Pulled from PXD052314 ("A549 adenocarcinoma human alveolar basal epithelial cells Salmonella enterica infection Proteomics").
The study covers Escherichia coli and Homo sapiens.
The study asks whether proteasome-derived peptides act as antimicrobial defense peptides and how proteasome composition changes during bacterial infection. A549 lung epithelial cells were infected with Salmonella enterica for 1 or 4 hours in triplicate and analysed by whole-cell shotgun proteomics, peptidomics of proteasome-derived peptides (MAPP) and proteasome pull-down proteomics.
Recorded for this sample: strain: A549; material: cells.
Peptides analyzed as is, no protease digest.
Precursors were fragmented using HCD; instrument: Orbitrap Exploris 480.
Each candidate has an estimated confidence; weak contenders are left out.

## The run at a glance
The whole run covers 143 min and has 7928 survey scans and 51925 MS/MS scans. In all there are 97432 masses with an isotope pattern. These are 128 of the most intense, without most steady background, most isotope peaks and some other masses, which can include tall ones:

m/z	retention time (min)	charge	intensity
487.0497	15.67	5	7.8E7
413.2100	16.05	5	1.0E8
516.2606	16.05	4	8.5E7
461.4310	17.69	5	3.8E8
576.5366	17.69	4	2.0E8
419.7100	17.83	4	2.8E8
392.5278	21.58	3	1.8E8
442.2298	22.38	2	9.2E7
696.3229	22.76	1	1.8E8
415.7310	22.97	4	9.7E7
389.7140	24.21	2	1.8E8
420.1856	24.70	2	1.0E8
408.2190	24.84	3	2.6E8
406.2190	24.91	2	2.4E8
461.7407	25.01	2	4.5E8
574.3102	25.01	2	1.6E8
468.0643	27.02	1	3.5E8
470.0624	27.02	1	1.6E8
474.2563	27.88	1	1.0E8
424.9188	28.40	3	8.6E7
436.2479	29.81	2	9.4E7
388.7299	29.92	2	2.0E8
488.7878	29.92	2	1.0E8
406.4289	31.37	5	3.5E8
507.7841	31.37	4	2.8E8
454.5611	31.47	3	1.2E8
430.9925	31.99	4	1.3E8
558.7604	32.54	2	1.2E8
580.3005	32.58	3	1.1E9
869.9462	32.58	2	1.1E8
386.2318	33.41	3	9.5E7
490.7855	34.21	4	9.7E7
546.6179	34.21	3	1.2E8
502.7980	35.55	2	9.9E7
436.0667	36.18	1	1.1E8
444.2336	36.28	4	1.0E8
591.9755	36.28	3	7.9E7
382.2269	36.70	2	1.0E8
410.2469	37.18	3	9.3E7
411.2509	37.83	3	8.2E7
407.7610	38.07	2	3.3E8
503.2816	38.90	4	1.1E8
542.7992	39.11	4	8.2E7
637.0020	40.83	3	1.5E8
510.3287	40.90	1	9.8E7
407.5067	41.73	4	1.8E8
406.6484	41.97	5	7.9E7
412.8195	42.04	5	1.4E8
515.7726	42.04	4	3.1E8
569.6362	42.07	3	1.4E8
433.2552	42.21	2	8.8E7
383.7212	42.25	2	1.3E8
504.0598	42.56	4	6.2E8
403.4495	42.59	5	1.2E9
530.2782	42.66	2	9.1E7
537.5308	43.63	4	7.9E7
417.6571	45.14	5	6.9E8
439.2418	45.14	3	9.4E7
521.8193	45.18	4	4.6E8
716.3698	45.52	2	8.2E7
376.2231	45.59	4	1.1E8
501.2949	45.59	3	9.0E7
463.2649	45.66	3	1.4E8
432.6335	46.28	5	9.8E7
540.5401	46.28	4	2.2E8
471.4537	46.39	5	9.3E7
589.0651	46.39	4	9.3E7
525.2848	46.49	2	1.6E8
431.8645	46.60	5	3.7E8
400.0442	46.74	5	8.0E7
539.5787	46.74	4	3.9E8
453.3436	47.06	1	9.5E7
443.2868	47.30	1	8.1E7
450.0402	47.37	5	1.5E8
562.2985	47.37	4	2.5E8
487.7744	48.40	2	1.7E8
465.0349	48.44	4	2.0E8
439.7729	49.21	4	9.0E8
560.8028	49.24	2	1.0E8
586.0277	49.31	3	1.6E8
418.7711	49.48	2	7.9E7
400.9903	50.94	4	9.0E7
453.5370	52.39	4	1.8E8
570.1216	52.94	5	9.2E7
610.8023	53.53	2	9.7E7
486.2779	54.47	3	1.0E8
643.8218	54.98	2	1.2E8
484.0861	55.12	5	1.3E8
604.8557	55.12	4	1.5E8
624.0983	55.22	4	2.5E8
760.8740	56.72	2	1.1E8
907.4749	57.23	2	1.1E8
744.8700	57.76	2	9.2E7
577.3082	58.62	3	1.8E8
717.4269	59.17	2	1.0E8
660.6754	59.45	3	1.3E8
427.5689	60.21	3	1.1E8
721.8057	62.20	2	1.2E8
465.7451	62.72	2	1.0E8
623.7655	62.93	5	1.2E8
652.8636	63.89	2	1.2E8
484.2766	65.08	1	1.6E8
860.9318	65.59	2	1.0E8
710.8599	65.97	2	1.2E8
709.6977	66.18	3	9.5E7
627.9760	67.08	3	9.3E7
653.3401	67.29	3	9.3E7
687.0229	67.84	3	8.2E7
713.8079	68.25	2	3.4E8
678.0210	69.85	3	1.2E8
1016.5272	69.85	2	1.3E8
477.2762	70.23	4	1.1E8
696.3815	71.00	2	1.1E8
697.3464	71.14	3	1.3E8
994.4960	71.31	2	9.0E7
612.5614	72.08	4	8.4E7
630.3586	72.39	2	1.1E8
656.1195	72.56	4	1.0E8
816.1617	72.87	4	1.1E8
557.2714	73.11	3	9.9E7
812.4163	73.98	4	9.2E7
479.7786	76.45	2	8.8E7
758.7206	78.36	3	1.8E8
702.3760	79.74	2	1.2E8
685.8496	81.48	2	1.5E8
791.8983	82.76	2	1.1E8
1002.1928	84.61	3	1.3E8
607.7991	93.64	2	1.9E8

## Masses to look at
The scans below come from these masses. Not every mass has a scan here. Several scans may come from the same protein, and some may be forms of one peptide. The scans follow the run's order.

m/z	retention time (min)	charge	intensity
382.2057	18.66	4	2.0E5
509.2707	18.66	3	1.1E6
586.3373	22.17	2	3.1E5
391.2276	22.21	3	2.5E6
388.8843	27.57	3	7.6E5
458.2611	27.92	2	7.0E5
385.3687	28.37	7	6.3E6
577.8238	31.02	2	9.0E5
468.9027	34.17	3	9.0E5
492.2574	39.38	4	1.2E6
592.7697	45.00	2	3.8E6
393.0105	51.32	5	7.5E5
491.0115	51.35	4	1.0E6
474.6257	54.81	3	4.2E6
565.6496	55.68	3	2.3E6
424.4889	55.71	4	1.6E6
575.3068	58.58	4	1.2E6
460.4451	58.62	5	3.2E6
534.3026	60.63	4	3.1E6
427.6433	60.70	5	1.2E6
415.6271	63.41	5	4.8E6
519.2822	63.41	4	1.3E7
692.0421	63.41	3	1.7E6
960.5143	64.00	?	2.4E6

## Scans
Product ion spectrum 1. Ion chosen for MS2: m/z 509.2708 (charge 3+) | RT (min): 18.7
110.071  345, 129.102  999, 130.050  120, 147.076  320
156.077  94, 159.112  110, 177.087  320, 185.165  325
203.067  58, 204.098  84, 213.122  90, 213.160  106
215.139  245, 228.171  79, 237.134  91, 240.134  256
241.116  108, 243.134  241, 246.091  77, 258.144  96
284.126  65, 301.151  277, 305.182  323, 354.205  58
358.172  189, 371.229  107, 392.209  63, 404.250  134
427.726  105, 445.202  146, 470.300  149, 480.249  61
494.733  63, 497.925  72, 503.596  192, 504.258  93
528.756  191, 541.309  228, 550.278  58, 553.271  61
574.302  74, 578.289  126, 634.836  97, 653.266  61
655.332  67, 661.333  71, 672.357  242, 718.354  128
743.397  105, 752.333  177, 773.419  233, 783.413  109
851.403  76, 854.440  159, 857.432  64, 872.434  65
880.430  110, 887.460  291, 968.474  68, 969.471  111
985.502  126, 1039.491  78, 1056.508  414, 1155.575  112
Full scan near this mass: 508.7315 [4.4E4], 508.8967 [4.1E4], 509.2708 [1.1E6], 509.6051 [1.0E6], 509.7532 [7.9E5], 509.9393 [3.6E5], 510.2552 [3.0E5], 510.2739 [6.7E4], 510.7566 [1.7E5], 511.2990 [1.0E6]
Assigned peaks:
  177.087 y2
  305.182 y3
  404.250 y4
  541.309 y5
  783.413 y7
  392.209 y7++
  854.440 y8
  427.726 y8++
  969.471 y9
  1056.508 y10
  528.756 y10++
  1155.575 y11
  578.289 y11++
  634.836 y12++
  258.144 b2
  371.229 b3
  470.300 b4
  672.357 b6
  743.397 b7
  857.432 b8
  985.502 b9
  1039.491 y10-NH3
  240.134 b2-H2O
  241.116 b2-NH3
  354.205 b3-NH3
  655.332 b6-NH3
  968.474 b9-NH3
  553.271 b10-NH3++
  503.596 precursor-NH3+++
  185.165 int(LV-CO)
  203.067 int(SD)
  213.160 int(LV)
  215.139 int(EL-CO)
  228.171 int(VK)
  237.134 int(HV)
  243.134 int(EL)
  110.071 immonium H
Top hit: KELVSDANQHVKSA
Match confidence: 0.99
Probable co-eluting peptide: MNKSLSGPGQ, 2+, precursor 509.75. Ions: y1 147.076, y2 204.098, b2 246.091, y3 301.151, y4 358.172, y5 445.202, b5 574.302, b6 661.333, b7 718.354, y8 773.419, b9 872.434, y9 887.460

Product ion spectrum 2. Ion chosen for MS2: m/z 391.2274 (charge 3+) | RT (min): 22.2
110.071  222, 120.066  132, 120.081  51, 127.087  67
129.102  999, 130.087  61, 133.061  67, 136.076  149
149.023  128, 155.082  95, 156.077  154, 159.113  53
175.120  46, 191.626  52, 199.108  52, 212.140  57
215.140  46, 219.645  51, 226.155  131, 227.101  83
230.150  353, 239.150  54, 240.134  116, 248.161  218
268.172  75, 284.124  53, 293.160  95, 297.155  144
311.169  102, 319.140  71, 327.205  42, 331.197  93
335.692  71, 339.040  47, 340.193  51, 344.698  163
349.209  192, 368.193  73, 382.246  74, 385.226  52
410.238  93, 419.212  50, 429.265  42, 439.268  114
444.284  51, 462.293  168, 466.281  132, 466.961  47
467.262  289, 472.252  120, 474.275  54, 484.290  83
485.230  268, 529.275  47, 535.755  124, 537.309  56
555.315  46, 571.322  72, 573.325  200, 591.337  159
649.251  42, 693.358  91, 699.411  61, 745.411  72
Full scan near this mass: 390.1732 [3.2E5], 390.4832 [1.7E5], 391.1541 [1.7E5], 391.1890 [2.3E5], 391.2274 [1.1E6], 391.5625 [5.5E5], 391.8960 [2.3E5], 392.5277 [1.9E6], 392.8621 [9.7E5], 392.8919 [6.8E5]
Assigned peaks:
  120.066 y1
  248.161 y2
  349.209 y3
  462.293 y4
  591.337 y5
  344.698 y6++
  745.411 y7
  484.290 b5
  230.150 y2-H2O
  331.197 y3-H2O
  444.284 y4-H2O
  573.325 y5-H2O
  335.692 y6-H2O++
  239.150 b2-H2O
  240.134 b2-NH3
  120.081 b2-H2O++
  311.169 b3-NH3
  410.238 b4-NH3
  466.281 b5-H2O
  467.262 b5-NH3
  693.358 b7-NH3
  385.226 precursor-H2O+++
  127.087 int(GP-CO)
  155.082 int(GP)
  199.108 int(PE-CO)
  215.140 int(IT)
  227.101 int(PE)
  284.124 int(GPE)
Top hit: QKAVGPEITKT
Match confidence: 0.99

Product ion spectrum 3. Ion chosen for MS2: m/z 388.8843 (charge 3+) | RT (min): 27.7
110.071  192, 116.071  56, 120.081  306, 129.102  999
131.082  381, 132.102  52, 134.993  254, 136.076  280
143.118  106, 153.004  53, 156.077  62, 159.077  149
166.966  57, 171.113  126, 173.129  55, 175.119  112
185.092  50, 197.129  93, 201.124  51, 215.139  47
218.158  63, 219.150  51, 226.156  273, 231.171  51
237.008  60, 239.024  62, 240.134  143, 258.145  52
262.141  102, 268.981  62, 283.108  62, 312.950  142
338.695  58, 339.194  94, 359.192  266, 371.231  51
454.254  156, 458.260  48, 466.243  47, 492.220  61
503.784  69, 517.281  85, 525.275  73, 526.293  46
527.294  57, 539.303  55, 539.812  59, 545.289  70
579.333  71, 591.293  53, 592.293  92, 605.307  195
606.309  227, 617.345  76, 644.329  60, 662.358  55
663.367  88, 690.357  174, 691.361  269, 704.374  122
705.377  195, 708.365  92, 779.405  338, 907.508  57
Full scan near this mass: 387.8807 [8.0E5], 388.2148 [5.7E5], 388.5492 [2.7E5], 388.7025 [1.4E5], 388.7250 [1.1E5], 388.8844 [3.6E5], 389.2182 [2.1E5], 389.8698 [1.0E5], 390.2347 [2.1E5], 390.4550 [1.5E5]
Assigned peaks:
  466.243 y3
  579.333 y4
  708.365 y5
  779.405 y6
  907.508 y7
  454.254 y7++
  503.784 y8++
  539.303 y9++
  159.077 b2
  258.145 b3
  690.357 y5-H2O
  240.134 b3-H2O
  131.082 a2
  527.294 int(ELRQ)
  136.076 immonium Y
Top hit: SAVKAELRQY
Match confidence: 0.99

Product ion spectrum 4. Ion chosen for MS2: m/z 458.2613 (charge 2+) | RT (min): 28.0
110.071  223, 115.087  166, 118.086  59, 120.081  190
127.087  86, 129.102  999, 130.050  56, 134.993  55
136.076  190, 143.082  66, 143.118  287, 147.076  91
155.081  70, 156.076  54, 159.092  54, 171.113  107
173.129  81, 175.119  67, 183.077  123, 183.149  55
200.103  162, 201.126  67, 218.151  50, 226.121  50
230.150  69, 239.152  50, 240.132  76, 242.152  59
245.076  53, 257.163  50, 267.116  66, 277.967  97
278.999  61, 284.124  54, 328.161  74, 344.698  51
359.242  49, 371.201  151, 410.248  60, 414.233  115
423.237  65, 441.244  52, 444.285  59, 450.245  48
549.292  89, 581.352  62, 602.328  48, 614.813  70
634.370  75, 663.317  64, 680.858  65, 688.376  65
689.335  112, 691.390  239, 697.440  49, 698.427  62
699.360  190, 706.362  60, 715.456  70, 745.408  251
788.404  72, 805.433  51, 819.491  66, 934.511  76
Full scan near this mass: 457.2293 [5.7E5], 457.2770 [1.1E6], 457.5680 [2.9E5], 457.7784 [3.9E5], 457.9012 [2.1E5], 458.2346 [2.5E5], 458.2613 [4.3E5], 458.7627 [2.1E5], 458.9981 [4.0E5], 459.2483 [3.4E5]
Assigned peaks:
  688.376 y6
  344.698 y6++
  745.408 y7
  171.113 b2
  230.150 y2-H2O
  444.285 y4-H2O
  414.233 y8-NH3++
  143.118 a2
Top hit: AVGPEITKT
Match confidence: 0.90

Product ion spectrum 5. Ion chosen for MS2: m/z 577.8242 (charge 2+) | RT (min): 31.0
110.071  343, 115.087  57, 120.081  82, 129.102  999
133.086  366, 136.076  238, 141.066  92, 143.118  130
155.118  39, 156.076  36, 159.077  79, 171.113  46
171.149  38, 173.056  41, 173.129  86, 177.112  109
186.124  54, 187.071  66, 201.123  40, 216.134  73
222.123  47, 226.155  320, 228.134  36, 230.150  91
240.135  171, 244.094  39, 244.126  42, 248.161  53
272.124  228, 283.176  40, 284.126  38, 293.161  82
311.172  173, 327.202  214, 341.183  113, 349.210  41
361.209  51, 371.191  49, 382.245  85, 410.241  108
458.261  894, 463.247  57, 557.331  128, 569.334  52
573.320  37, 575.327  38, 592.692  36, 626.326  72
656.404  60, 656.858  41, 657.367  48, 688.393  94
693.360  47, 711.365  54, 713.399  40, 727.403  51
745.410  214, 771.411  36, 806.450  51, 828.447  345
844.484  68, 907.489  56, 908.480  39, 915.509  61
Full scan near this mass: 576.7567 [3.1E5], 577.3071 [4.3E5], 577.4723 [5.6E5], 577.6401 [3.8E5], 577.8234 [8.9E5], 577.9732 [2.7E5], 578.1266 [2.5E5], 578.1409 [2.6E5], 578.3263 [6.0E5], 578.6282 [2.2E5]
Compared with scan 2, the neutral mass is about 17.03 Da lighter. The peaks in common include that scan's y2, y3 and y7.
Assigned peaks:
  248.161 y2
  349.210 y3
  688.393 y6
  745.410 y7
  844.484 y8
  915.509 y9
  458.261 y9++
  240.135 b2
  311.172 b3
  410.241 b4
  693.360 b7
  806.450 b8
  907.489 b9
  230.150 y2-H2O
  573.320 y5-H2O
  727.403 y7-H2O
  222.123 b2-H2O
  293.161 b3-H2O
  283.176 a3
  382.245 a4
  228.134 int(AVG)
  284.126 int(GPE)
  569.334 int(PEITK)
Top hit: (pyro)-QKAVGPEITKT
Match confidence: 0.99

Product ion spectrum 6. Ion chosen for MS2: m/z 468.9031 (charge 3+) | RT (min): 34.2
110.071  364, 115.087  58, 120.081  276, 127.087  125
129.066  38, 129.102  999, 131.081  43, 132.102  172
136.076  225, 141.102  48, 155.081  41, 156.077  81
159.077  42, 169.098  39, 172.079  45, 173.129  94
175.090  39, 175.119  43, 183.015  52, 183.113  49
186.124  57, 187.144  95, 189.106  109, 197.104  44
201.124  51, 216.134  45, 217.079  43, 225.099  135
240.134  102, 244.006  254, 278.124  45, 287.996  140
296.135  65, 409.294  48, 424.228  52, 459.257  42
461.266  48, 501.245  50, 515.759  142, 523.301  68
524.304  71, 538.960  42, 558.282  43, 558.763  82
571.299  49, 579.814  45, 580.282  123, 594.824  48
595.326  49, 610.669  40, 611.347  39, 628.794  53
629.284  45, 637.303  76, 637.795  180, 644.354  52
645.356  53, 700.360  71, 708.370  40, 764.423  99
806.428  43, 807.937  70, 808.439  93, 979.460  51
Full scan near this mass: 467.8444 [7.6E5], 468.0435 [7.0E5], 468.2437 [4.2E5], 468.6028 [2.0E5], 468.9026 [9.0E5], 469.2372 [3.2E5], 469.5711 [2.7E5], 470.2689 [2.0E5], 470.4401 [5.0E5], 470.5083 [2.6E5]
Assigned peaks:
  132.102 y1
  159.077 b2
  296.135 b3
  424.228 b4
  523.301 b5
  515.759 b9++
  580.282 b10++
  637.303 b11++
  278.124 b3-H2O
  628.794 b11-NH3++
  131.081 a2
  110.071 immonium H
  120.081 immonium F
Top hit: ASHKVKEFCENL
Match confidence: 0.99

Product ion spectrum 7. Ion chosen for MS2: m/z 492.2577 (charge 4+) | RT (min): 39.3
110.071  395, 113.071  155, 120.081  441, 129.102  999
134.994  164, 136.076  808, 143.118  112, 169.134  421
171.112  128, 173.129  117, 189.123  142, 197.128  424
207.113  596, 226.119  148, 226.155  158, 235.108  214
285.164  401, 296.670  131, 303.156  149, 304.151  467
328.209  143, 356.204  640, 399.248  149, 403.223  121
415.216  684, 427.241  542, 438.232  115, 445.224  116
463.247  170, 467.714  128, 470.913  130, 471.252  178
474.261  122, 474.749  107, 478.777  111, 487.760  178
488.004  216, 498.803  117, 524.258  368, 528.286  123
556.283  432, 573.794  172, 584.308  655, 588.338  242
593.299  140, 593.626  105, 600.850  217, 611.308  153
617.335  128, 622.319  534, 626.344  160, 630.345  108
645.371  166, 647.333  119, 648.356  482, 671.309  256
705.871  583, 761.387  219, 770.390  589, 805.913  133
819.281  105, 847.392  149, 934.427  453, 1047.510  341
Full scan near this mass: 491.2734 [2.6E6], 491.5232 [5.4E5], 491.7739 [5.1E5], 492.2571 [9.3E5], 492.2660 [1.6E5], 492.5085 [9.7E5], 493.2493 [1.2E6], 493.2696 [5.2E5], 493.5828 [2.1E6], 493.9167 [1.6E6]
Assigned peaks:
  189.123 y2
  584.308 y9++
  648.356 y10++
  705.871 y11++
  470.913 y11+++
  770.390 y12++
  805.913 y13++
  285.164 b2
  356.204 b3
  427.241 b4
  556.283 b5
  671.309 b6
  593.299 b14+++
  171.112 y2-H2O
  761.387 y12-H2O++
  328.209 a3
  399.248 a4
  528.286 a5
  488.004 precursor-NH3++++
  136.076 immonium Y
  471.252 y11+++ iso1
Top hit: RQAAEDKSWRVRYMVA
Match confidence: 0.90

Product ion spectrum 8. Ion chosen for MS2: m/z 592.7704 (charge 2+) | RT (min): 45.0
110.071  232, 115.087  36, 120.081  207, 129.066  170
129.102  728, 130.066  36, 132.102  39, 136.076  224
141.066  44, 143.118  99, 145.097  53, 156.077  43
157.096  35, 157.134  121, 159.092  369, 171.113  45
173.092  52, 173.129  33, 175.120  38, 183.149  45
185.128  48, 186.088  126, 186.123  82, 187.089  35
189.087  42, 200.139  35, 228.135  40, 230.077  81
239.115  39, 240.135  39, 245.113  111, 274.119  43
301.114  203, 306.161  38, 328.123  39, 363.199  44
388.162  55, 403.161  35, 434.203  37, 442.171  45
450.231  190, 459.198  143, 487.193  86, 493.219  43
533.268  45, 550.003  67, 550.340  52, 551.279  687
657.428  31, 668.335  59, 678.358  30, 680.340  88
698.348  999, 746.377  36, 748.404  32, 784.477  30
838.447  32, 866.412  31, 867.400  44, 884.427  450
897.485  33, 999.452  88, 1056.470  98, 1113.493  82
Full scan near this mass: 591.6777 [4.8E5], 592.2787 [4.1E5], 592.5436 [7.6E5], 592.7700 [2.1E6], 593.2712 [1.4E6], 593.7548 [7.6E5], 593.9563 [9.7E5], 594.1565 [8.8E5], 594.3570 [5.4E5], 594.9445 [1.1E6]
Assigned peaks:
  363.199 y3
  450.231 y4
  551.279 y5
  698.348 y6
  884.427 y7
  999.452 y8
  1056.470 y9
  1113.493 y10
  129.066 b2
  186.088 b3
  301.114 b4
  487.193 b5
  189.087 y2-H2O
  533.268 y5-H2O
  680.340 y6-H2O
  866.412 y7-H2O
  867.400 y7-NH3
  434.203 y7-NH3++
  459.198 a5
  230.077 int(GGD)
  120.081 immonium F
  159.092 immonium W
Top hit: AGGDWFTSRTS
Match confidence: 0.99

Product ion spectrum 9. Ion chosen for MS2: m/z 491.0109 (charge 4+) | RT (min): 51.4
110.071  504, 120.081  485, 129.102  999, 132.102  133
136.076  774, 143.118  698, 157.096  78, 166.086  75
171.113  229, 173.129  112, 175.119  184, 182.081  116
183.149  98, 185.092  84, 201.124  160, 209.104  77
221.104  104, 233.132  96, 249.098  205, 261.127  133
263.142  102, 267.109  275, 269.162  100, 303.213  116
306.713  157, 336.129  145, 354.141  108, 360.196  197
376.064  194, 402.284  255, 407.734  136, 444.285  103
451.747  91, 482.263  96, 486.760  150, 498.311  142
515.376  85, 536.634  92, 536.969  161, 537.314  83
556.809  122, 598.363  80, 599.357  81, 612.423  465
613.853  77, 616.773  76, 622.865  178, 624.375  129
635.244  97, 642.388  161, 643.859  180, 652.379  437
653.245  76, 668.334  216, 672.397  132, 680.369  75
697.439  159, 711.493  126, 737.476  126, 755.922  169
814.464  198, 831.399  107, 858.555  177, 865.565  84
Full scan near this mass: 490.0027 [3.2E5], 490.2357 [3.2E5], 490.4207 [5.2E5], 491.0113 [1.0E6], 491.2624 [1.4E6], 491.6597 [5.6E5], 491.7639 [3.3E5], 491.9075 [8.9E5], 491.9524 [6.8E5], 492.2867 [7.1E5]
Assigned peaks:
  175.119 y1
  303.213 y2
  402.284 y3
  612.423 y5
  306.713 y5++
  711.493 y6
  858.555 y7
  498.311 y8++
  755.922 y13++
  536.634 y14+++
  267.109 b2
  354.141 b3
  653.245 b6
  249.098 b2-H2O
  336.129 b3-H2O
  635.244 b6-H2O
  616.773 b11-H2O++
  486.760 precursor-NH3++++
  110.071 immonium H
  120.081 immonium F
  536.969 y14+++ iso1
Top hit: EHSPSDLEAHFVPLVKR
Match confidence: 0.99

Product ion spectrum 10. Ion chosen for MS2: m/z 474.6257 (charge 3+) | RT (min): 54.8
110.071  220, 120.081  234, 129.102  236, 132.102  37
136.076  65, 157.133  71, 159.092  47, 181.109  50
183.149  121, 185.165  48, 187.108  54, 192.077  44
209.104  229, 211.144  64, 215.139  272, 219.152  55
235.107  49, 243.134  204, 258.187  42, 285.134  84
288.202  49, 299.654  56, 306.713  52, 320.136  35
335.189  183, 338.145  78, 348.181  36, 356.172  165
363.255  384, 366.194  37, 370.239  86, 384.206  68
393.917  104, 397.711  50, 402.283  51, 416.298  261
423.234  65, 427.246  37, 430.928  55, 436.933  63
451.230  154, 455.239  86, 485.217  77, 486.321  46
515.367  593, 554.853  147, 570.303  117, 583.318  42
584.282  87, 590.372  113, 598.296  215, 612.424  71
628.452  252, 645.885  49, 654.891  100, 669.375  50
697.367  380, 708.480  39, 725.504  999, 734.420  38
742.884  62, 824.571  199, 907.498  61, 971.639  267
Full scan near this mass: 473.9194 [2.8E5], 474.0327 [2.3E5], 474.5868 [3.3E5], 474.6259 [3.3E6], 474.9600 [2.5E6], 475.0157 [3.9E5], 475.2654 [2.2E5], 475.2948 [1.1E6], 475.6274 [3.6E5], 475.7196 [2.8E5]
Assigned peaks:
  132.102 y1
  288.202 y2
  416.298 y3
  515.367 y4
  258.187 y4++
  628.452 y5
  725.504 y6
  363.255 y6++
  824.571 y7
  971.639 y8
  486.321 y8++
  554.853 y9++
  370.239 y9+++
  590.372 y10++
  393.917 y10+++
  654.891 y11++
  436.933 y11+++
  243.134 b2
  451.230 b4
  598.296 b5
  299.654 b5++
  697.367 b6
  397.711 b7++
  907.498 b8
  645.885 b11++
  708.480 y6-NH3
  215.139 a2
  423.234 a4
  570.303 a5
  669.375 a6
  181.109 int(AH-CO)
  183.149 int(PL-CO)
  209.104 int(AH)
  211.144 int(PL)
  285.134 int(HF)
  320.136 int(EAH-H2O)
  338.145 int(EAH)
  356.172 int(AHF)
  384.206 int(HFV)
  455.239 int(AHFV)
  485.217 int(EAHF)
  110.071 immonium H
  120.081 immonium F
Top hit: LEAHFVPLVKRL
Match confidence: 0.99

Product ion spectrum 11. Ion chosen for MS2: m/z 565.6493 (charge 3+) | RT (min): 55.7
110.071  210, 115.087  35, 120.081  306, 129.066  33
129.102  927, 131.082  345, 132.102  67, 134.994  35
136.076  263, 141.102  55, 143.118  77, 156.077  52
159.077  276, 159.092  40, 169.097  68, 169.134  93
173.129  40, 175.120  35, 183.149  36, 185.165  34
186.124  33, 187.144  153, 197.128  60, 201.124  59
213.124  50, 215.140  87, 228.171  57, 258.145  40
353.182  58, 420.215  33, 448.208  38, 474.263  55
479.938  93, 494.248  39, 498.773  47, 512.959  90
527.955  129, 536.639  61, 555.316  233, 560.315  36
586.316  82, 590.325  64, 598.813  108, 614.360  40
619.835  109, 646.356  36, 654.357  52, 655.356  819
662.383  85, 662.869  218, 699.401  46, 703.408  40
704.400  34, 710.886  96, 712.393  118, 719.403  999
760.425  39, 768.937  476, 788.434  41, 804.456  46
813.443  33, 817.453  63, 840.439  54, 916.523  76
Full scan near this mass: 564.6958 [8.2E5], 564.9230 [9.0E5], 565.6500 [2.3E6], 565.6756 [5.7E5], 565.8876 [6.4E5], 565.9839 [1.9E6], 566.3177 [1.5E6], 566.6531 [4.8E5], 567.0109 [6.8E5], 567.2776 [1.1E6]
Against scan 3, this peptide measures about 530.30 Da heavier. The peaks in common include that scan's b2 and b3. Moved by the same mass, divided by the ion's charge: that scan's y7++ to 719.403 (y11++ here), y8++ to 768.937 (y12++ here), y9++ to 804.456 (y13++ here).
Assigned peaks:
  132.102 y1
  840.439 y6
  498.773 y7++
  555.316 y8++
  619.835 y9++
  655.356 y10++
  719.403 y11++
  479.938 y11+++
  768.937 y12++
  512.959 y12+++
  804.456 y13++
  536.639 y13+++
  159.077 b2
  258.145 b3
  586.316 b6
  699.401 b7
  646.356 y10-H2O++
  710.886 y11-NH3++
  760.425 y12-NH3++
  131.082 a2
  228.171 int(VK)
  120.081 immonium F
  136.076 immonium Y
Top hit: SAVKAELRQYFRNL
Match confidence: 0.99

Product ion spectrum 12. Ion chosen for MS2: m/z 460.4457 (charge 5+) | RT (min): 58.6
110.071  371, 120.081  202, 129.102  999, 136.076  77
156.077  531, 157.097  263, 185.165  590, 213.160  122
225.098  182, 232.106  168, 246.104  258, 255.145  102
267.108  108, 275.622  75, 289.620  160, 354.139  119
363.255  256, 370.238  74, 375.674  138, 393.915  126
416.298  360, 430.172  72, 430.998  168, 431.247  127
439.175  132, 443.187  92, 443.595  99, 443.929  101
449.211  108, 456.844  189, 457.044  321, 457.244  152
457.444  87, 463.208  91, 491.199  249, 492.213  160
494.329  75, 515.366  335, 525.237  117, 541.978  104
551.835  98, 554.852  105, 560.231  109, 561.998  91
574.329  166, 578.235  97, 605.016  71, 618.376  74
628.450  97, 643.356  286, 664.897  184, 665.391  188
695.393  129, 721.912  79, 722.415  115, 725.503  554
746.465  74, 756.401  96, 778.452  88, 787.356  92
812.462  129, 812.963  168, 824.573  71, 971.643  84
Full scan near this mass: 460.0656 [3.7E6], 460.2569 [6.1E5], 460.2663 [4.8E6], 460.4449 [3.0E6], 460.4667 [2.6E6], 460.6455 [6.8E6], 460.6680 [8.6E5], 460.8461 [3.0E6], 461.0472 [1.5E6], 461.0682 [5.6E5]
Against scan 10, the neutral mass is about 876.34 Da heavier. Shared peaks include scan 10's y5, y6, y6++, y7, y8, y9++, y9+++ and y10+++.
Assigned peaks:
  416.298 y3
  515.366 y4
  628.450 y5
  725.503 y6
  363.255 y6++
  824.573 y7
  971.643 y8
  554.852 y9++
  370.238 y9+++
  393.915 y10+++
  812.462 y14++
  541.978 y14+++
  574.329 y15+++
  225.098 b2
  354.139 b3
  491.199 b4
  246.104 b4++
  578.235 b5
  289.620 b5++
  439.175 b8++
  492.213 b13+++
  787.356 b14++
  525.237 b14+++
  430.172 b8-H2O++
  463.208 a4
  456.844 precursor-H2O^5
  457.044 precursor-NH3^5
  185.165 int(LV-CO)
  213.160 int(LV)
  267.108 int(HE)
  110.071 immonium H
  120.081 immonium F
  457.244 precursor-NH3^5 iso1
  457.444 precursor-NH3^5 iso2
  812.963 y14++ iso1
Top hit: SHEHSPSDLEAHFVPLVKRL
Match confidence: 0.99

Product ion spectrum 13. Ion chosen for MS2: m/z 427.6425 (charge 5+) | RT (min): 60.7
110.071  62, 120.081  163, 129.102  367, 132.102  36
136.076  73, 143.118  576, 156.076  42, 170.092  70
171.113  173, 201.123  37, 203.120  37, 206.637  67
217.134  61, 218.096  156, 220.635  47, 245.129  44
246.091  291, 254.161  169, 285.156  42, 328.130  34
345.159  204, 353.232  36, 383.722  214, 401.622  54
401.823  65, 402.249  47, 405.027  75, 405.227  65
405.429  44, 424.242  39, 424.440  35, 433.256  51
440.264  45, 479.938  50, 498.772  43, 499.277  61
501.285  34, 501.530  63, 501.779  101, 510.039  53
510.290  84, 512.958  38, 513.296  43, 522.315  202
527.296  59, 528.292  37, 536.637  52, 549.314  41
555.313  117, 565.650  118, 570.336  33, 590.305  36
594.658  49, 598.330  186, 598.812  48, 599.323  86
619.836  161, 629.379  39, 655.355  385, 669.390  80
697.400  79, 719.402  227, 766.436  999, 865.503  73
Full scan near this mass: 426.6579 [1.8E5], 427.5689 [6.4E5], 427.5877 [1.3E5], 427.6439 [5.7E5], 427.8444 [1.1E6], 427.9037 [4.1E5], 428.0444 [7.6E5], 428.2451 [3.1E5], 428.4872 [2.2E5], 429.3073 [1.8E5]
Relative to scan 11, the neutral mass is about 439.25 Da heavier. The peaks in common include that scan's y7++, y8++, y9++, y10++, y11++, y11+++, y12+++ and y13+++. Shifted by that mass: that scan's b2 to 598.330 (b6 here), b3 to 697.400 (b7 here).
Assigned peaks:
  132.102 y1
  402.249 y3
  549.314 y4
  498.772 y7++
  555.313 y8++
  619.836 y9++
  655.355 y10++
  719.402 y11++
  479.938 y11+++
  512.958 y12+++
  536.637 y13+++
  565.650 y14+++
  594.658 y15+++
  254.161 b2
  353.232 b3
  440.264 b4
  220.635 b4++
  527.296 b5
  598.330 b6
  697.400 b7
  513.296 b10++
  570.336 a6
  424.242 precursor-NH3^5
  120.081 immonium F
  136.076 immonium Y
  424.440 precursor-NH3^5 iso1
Top hit: PRVSSAVKAELRQYFRNL
Match confidence: 0.99
Probable co-eluting peptide: AVNMVPFPRLH, 3+, precursor 427.57. Ions: y1 156.076, b2 171.113, b3 285.156, y4 522.315, y6 766.436, y7 865.503

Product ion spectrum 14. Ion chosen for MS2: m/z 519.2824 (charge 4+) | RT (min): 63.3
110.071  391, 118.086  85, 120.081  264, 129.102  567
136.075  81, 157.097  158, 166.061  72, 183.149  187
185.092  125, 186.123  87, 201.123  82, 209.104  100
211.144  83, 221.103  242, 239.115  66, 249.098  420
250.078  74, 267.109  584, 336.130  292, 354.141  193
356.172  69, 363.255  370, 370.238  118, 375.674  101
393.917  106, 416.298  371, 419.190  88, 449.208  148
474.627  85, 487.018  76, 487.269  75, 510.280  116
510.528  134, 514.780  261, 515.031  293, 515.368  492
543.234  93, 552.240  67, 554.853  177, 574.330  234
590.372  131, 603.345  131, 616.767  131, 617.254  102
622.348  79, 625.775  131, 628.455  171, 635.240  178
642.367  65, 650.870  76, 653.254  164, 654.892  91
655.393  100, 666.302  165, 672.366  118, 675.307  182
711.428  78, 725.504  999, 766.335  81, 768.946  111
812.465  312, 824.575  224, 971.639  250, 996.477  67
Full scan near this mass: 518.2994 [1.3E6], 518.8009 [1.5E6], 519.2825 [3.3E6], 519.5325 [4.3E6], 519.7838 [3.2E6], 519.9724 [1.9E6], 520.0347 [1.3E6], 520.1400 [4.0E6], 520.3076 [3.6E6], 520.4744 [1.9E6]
Relative to scan 9, this peptide measures about 113.09 Da heavier. The peaks in common include scan 9's b2, b3 and b6. Moved by the same mass, divided by the ion's charge: that scan's y2 to 416.298 (y3 here), y3 to 515.368 (y4 here), y5 to 725.504 (y6 here), y5++ to 363.255 (y6++ here), y6 to 824.575 (y7 here).
Assigned peaks:
  416.298 y3
  515.368 y4
  628.455 y5
  725.504 y6
  363.255 y6++
  824.575 y7
  971.639 y8
  554.853 y9++
  370.238 y9+++
  590.372 y10++
  393.917 y10+++
  654.892 y11++
  711.428 y12++
  474.627 y12+++
  768.946 y13++
  812.465 y14++
  574.330 y15+++
  603.345 y16+++
  487.018 y17++++
  267.109 b2
  354.141 b3
  653.254 b6
  766.335 b7
  552.240 b10++
  625.775 b11++
  675.307 b12++
  249.098 b2-H2O
  336.130 b3-H2O
  635.240 b6-H2O
  543.234 b10-H2O++
  616.767 b11-H2O++
  666.302 b12-H2O++
  239.115 a2
  514.780 precursor-H2O++++
  515.031 precursor-NH3++++
  157.097 int(SP-CO)
  183.149 int(PL-CO)
  185.092 int(SP)
  209.104 int(AH)
  211.144 int(PL)
  356.172 int(AHF)
  110.071 immonium H
  120.081 immonium F
  487.269 y17++++ iso1
  655.393 y11++ iso1
Top hit: EHSPSDLEAHFVPLVKRL
Match confidence: 0.99

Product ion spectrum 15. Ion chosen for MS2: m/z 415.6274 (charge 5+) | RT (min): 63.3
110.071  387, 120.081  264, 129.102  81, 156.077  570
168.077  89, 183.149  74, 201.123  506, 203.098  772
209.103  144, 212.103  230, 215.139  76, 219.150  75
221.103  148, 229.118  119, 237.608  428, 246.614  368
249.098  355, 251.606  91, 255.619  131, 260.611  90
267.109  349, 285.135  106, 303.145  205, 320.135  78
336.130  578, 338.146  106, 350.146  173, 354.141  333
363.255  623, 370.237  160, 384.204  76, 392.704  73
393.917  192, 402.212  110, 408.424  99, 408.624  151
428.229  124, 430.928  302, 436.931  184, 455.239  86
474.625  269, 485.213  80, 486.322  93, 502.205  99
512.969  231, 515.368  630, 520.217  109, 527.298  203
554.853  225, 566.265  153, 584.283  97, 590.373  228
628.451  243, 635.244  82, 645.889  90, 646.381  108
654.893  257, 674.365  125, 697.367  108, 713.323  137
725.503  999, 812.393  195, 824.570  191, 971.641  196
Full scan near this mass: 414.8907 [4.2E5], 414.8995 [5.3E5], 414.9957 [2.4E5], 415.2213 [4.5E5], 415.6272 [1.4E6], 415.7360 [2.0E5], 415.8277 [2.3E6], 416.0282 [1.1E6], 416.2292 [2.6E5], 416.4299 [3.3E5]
The same neutral mass as scan 14, at another charge and at about the same time. Shared peaks include scan 14's y7, y8, y9++, y9+++, y10++, y10+++, y11++ and y12+++.
Assigned peaks:
  515.368 y4
  628.451 y5
  725.503 y6
  363.255 y6++
  824.570 y7
  971.641 y8
  486.322 y8++
  554.853 y9++
  370.237 y9+++
  590.373 y10++
  393.917 y10+++
  654.893 y11++
  436.931 y11+++
  474.625 y12+++
  512.969 y13+++
  267.109 b2
  354.141 b3
  645.889 y11-H2O++
  646.381 y11-NH3++
  249.098 b2-H2O
  336.130 b3-H2O
  520.217 b5-H2O
  260.611 b5-H2O++
  635.244 b6-H2O
  201.123 int(DL-CO)
  209.103 int(AH)
  229.118 int(DL)
  285.135 int(HF)
  320.135 int(EAH-H2O)
  338.146 int(EAH)
  384.204 int(HFV)
  455.239 int(AHFV)
  485.213 int(EAHF)
  110.071 immonium H
  120.081 immonium F
Top hit: EHSPSDLEAHFVPLVKRL
Match confidence: 0.99

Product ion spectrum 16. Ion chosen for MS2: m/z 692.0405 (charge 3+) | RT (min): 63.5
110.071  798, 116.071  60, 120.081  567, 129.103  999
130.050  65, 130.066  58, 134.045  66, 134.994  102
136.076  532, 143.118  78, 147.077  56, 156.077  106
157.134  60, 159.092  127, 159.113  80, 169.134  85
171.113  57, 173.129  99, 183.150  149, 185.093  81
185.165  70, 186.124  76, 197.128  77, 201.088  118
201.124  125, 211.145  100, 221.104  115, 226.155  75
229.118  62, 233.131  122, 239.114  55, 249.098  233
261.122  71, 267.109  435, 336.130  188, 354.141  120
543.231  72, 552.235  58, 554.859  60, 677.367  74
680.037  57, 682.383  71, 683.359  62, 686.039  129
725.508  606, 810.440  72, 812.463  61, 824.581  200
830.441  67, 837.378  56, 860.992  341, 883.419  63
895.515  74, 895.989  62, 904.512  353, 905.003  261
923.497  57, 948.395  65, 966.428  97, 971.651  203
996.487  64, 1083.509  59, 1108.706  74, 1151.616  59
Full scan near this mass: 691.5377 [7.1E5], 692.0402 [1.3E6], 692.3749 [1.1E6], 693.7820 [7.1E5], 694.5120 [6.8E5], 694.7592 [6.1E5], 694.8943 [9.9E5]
The same neutral mass as scan 14, at another charge and at about the same time. Recurring here: scan 14's b2, b3, b10++, y6, y7, y8, y9++ and y14++.
Assigned peaks:
  725.508 y6
  824.581 y7
  971.651 y8
  1108.706 y9
  554.859 y9++
  812.463 y14++
  860.992 y15++
  904.512 y16++
  267.109 b2
  354.141 b3
  966.428 b9
  552.235 b10++
  895.515 y16-H2O++
  895.989 y16-NH3++
  249.098 b2-H2O
  336.130 b3-H2O
  948.395 b9-H2O
  543.231 b10-H2O++
  239.114 a2
  686.039 precursor-H2O+++
  169.134 int(VP-CO)
  183.150 int(PL-CO)
  185.093 int(SP)
  197.128 int(VP)
  201.088 int(EA)
  201.124 int(DL-CO)
  211.145 int(PL)
  229.118 int(DL)
  110.071 immonium H
  120.081 immonium F
Top hit: EHSPSDLEAHFVPLVKRL
Match confidence: 0.90

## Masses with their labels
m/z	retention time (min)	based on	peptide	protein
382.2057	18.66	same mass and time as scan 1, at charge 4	KELVSDANQHVKSA	PPP2R1A
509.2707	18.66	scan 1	KELVSDANQHVKSA	PPP2R1A
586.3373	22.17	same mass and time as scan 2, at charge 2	QKAVGPEITKT	PPP2R1A
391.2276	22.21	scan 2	QKAVGPEITKT	PPP2R1A
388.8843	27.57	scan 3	SAVKAELRQY	PPP2R1A
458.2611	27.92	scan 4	AVGPEITKT	PPP2R1A
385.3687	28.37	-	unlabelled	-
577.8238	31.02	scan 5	(pyro)-QKAVGPEITKT	PPP2R1A
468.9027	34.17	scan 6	ASHKVKEFCENL	PPP2R1A
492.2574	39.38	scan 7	RQAAEDKSWRVRYMVA	PPP2R1A (or a close relative)
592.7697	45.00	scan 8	AGGDWFTSRTS	PPP2R1A
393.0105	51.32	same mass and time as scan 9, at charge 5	EHSPSDLEAHFVPLVKR	PPP2R1A
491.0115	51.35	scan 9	EHSPSDLEAHFVPLVKR	PPP2R1A
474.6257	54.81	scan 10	LEAHFVPLVKRL	PPP2R1A
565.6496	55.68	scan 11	SAVKAELRQYFRNL	PPP2R1A
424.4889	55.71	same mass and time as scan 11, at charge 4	SAVKAELRQYFRNL	PPP2R1A
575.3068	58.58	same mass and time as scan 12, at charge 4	SHEHSPSDLEAHFVPLVKRL	PPP2R1A
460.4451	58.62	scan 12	SHEHSPSDLEAHFVPLVKRL	PPP2R1A
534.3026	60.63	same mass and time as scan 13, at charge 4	PRVSSAVKAELRQYFRNL	PPP2R1A
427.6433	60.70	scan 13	PRVSSAVKAELRQYFRNL	PPP2R1A
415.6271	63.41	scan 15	EHSPSDLEAHFVPLVKRL	PPP2R1A
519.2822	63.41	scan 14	EHSPSDLEAHFVPLVKRL	PPP2R1A
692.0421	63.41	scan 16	EHSPSDLEAHFVPLVKRL	PPP2R1A
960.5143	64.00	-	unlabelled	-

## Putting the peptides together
- Scans 1, 2, 3, 4, 5, 6, 7, 8, 9, 10, 11, 12, 13, 14, 15 and 16: 13 peptides of Serine/threonine-protein phosphatase 2A 65 kDa regulatory subunit A alpha isoform (PPP2R1A, P30153). These scans cover residues 116-146, 156-173, 249-264, 271-281, 302-313 and 331-344 of its 589 residues. 1 of the peptides could also come from a close relative.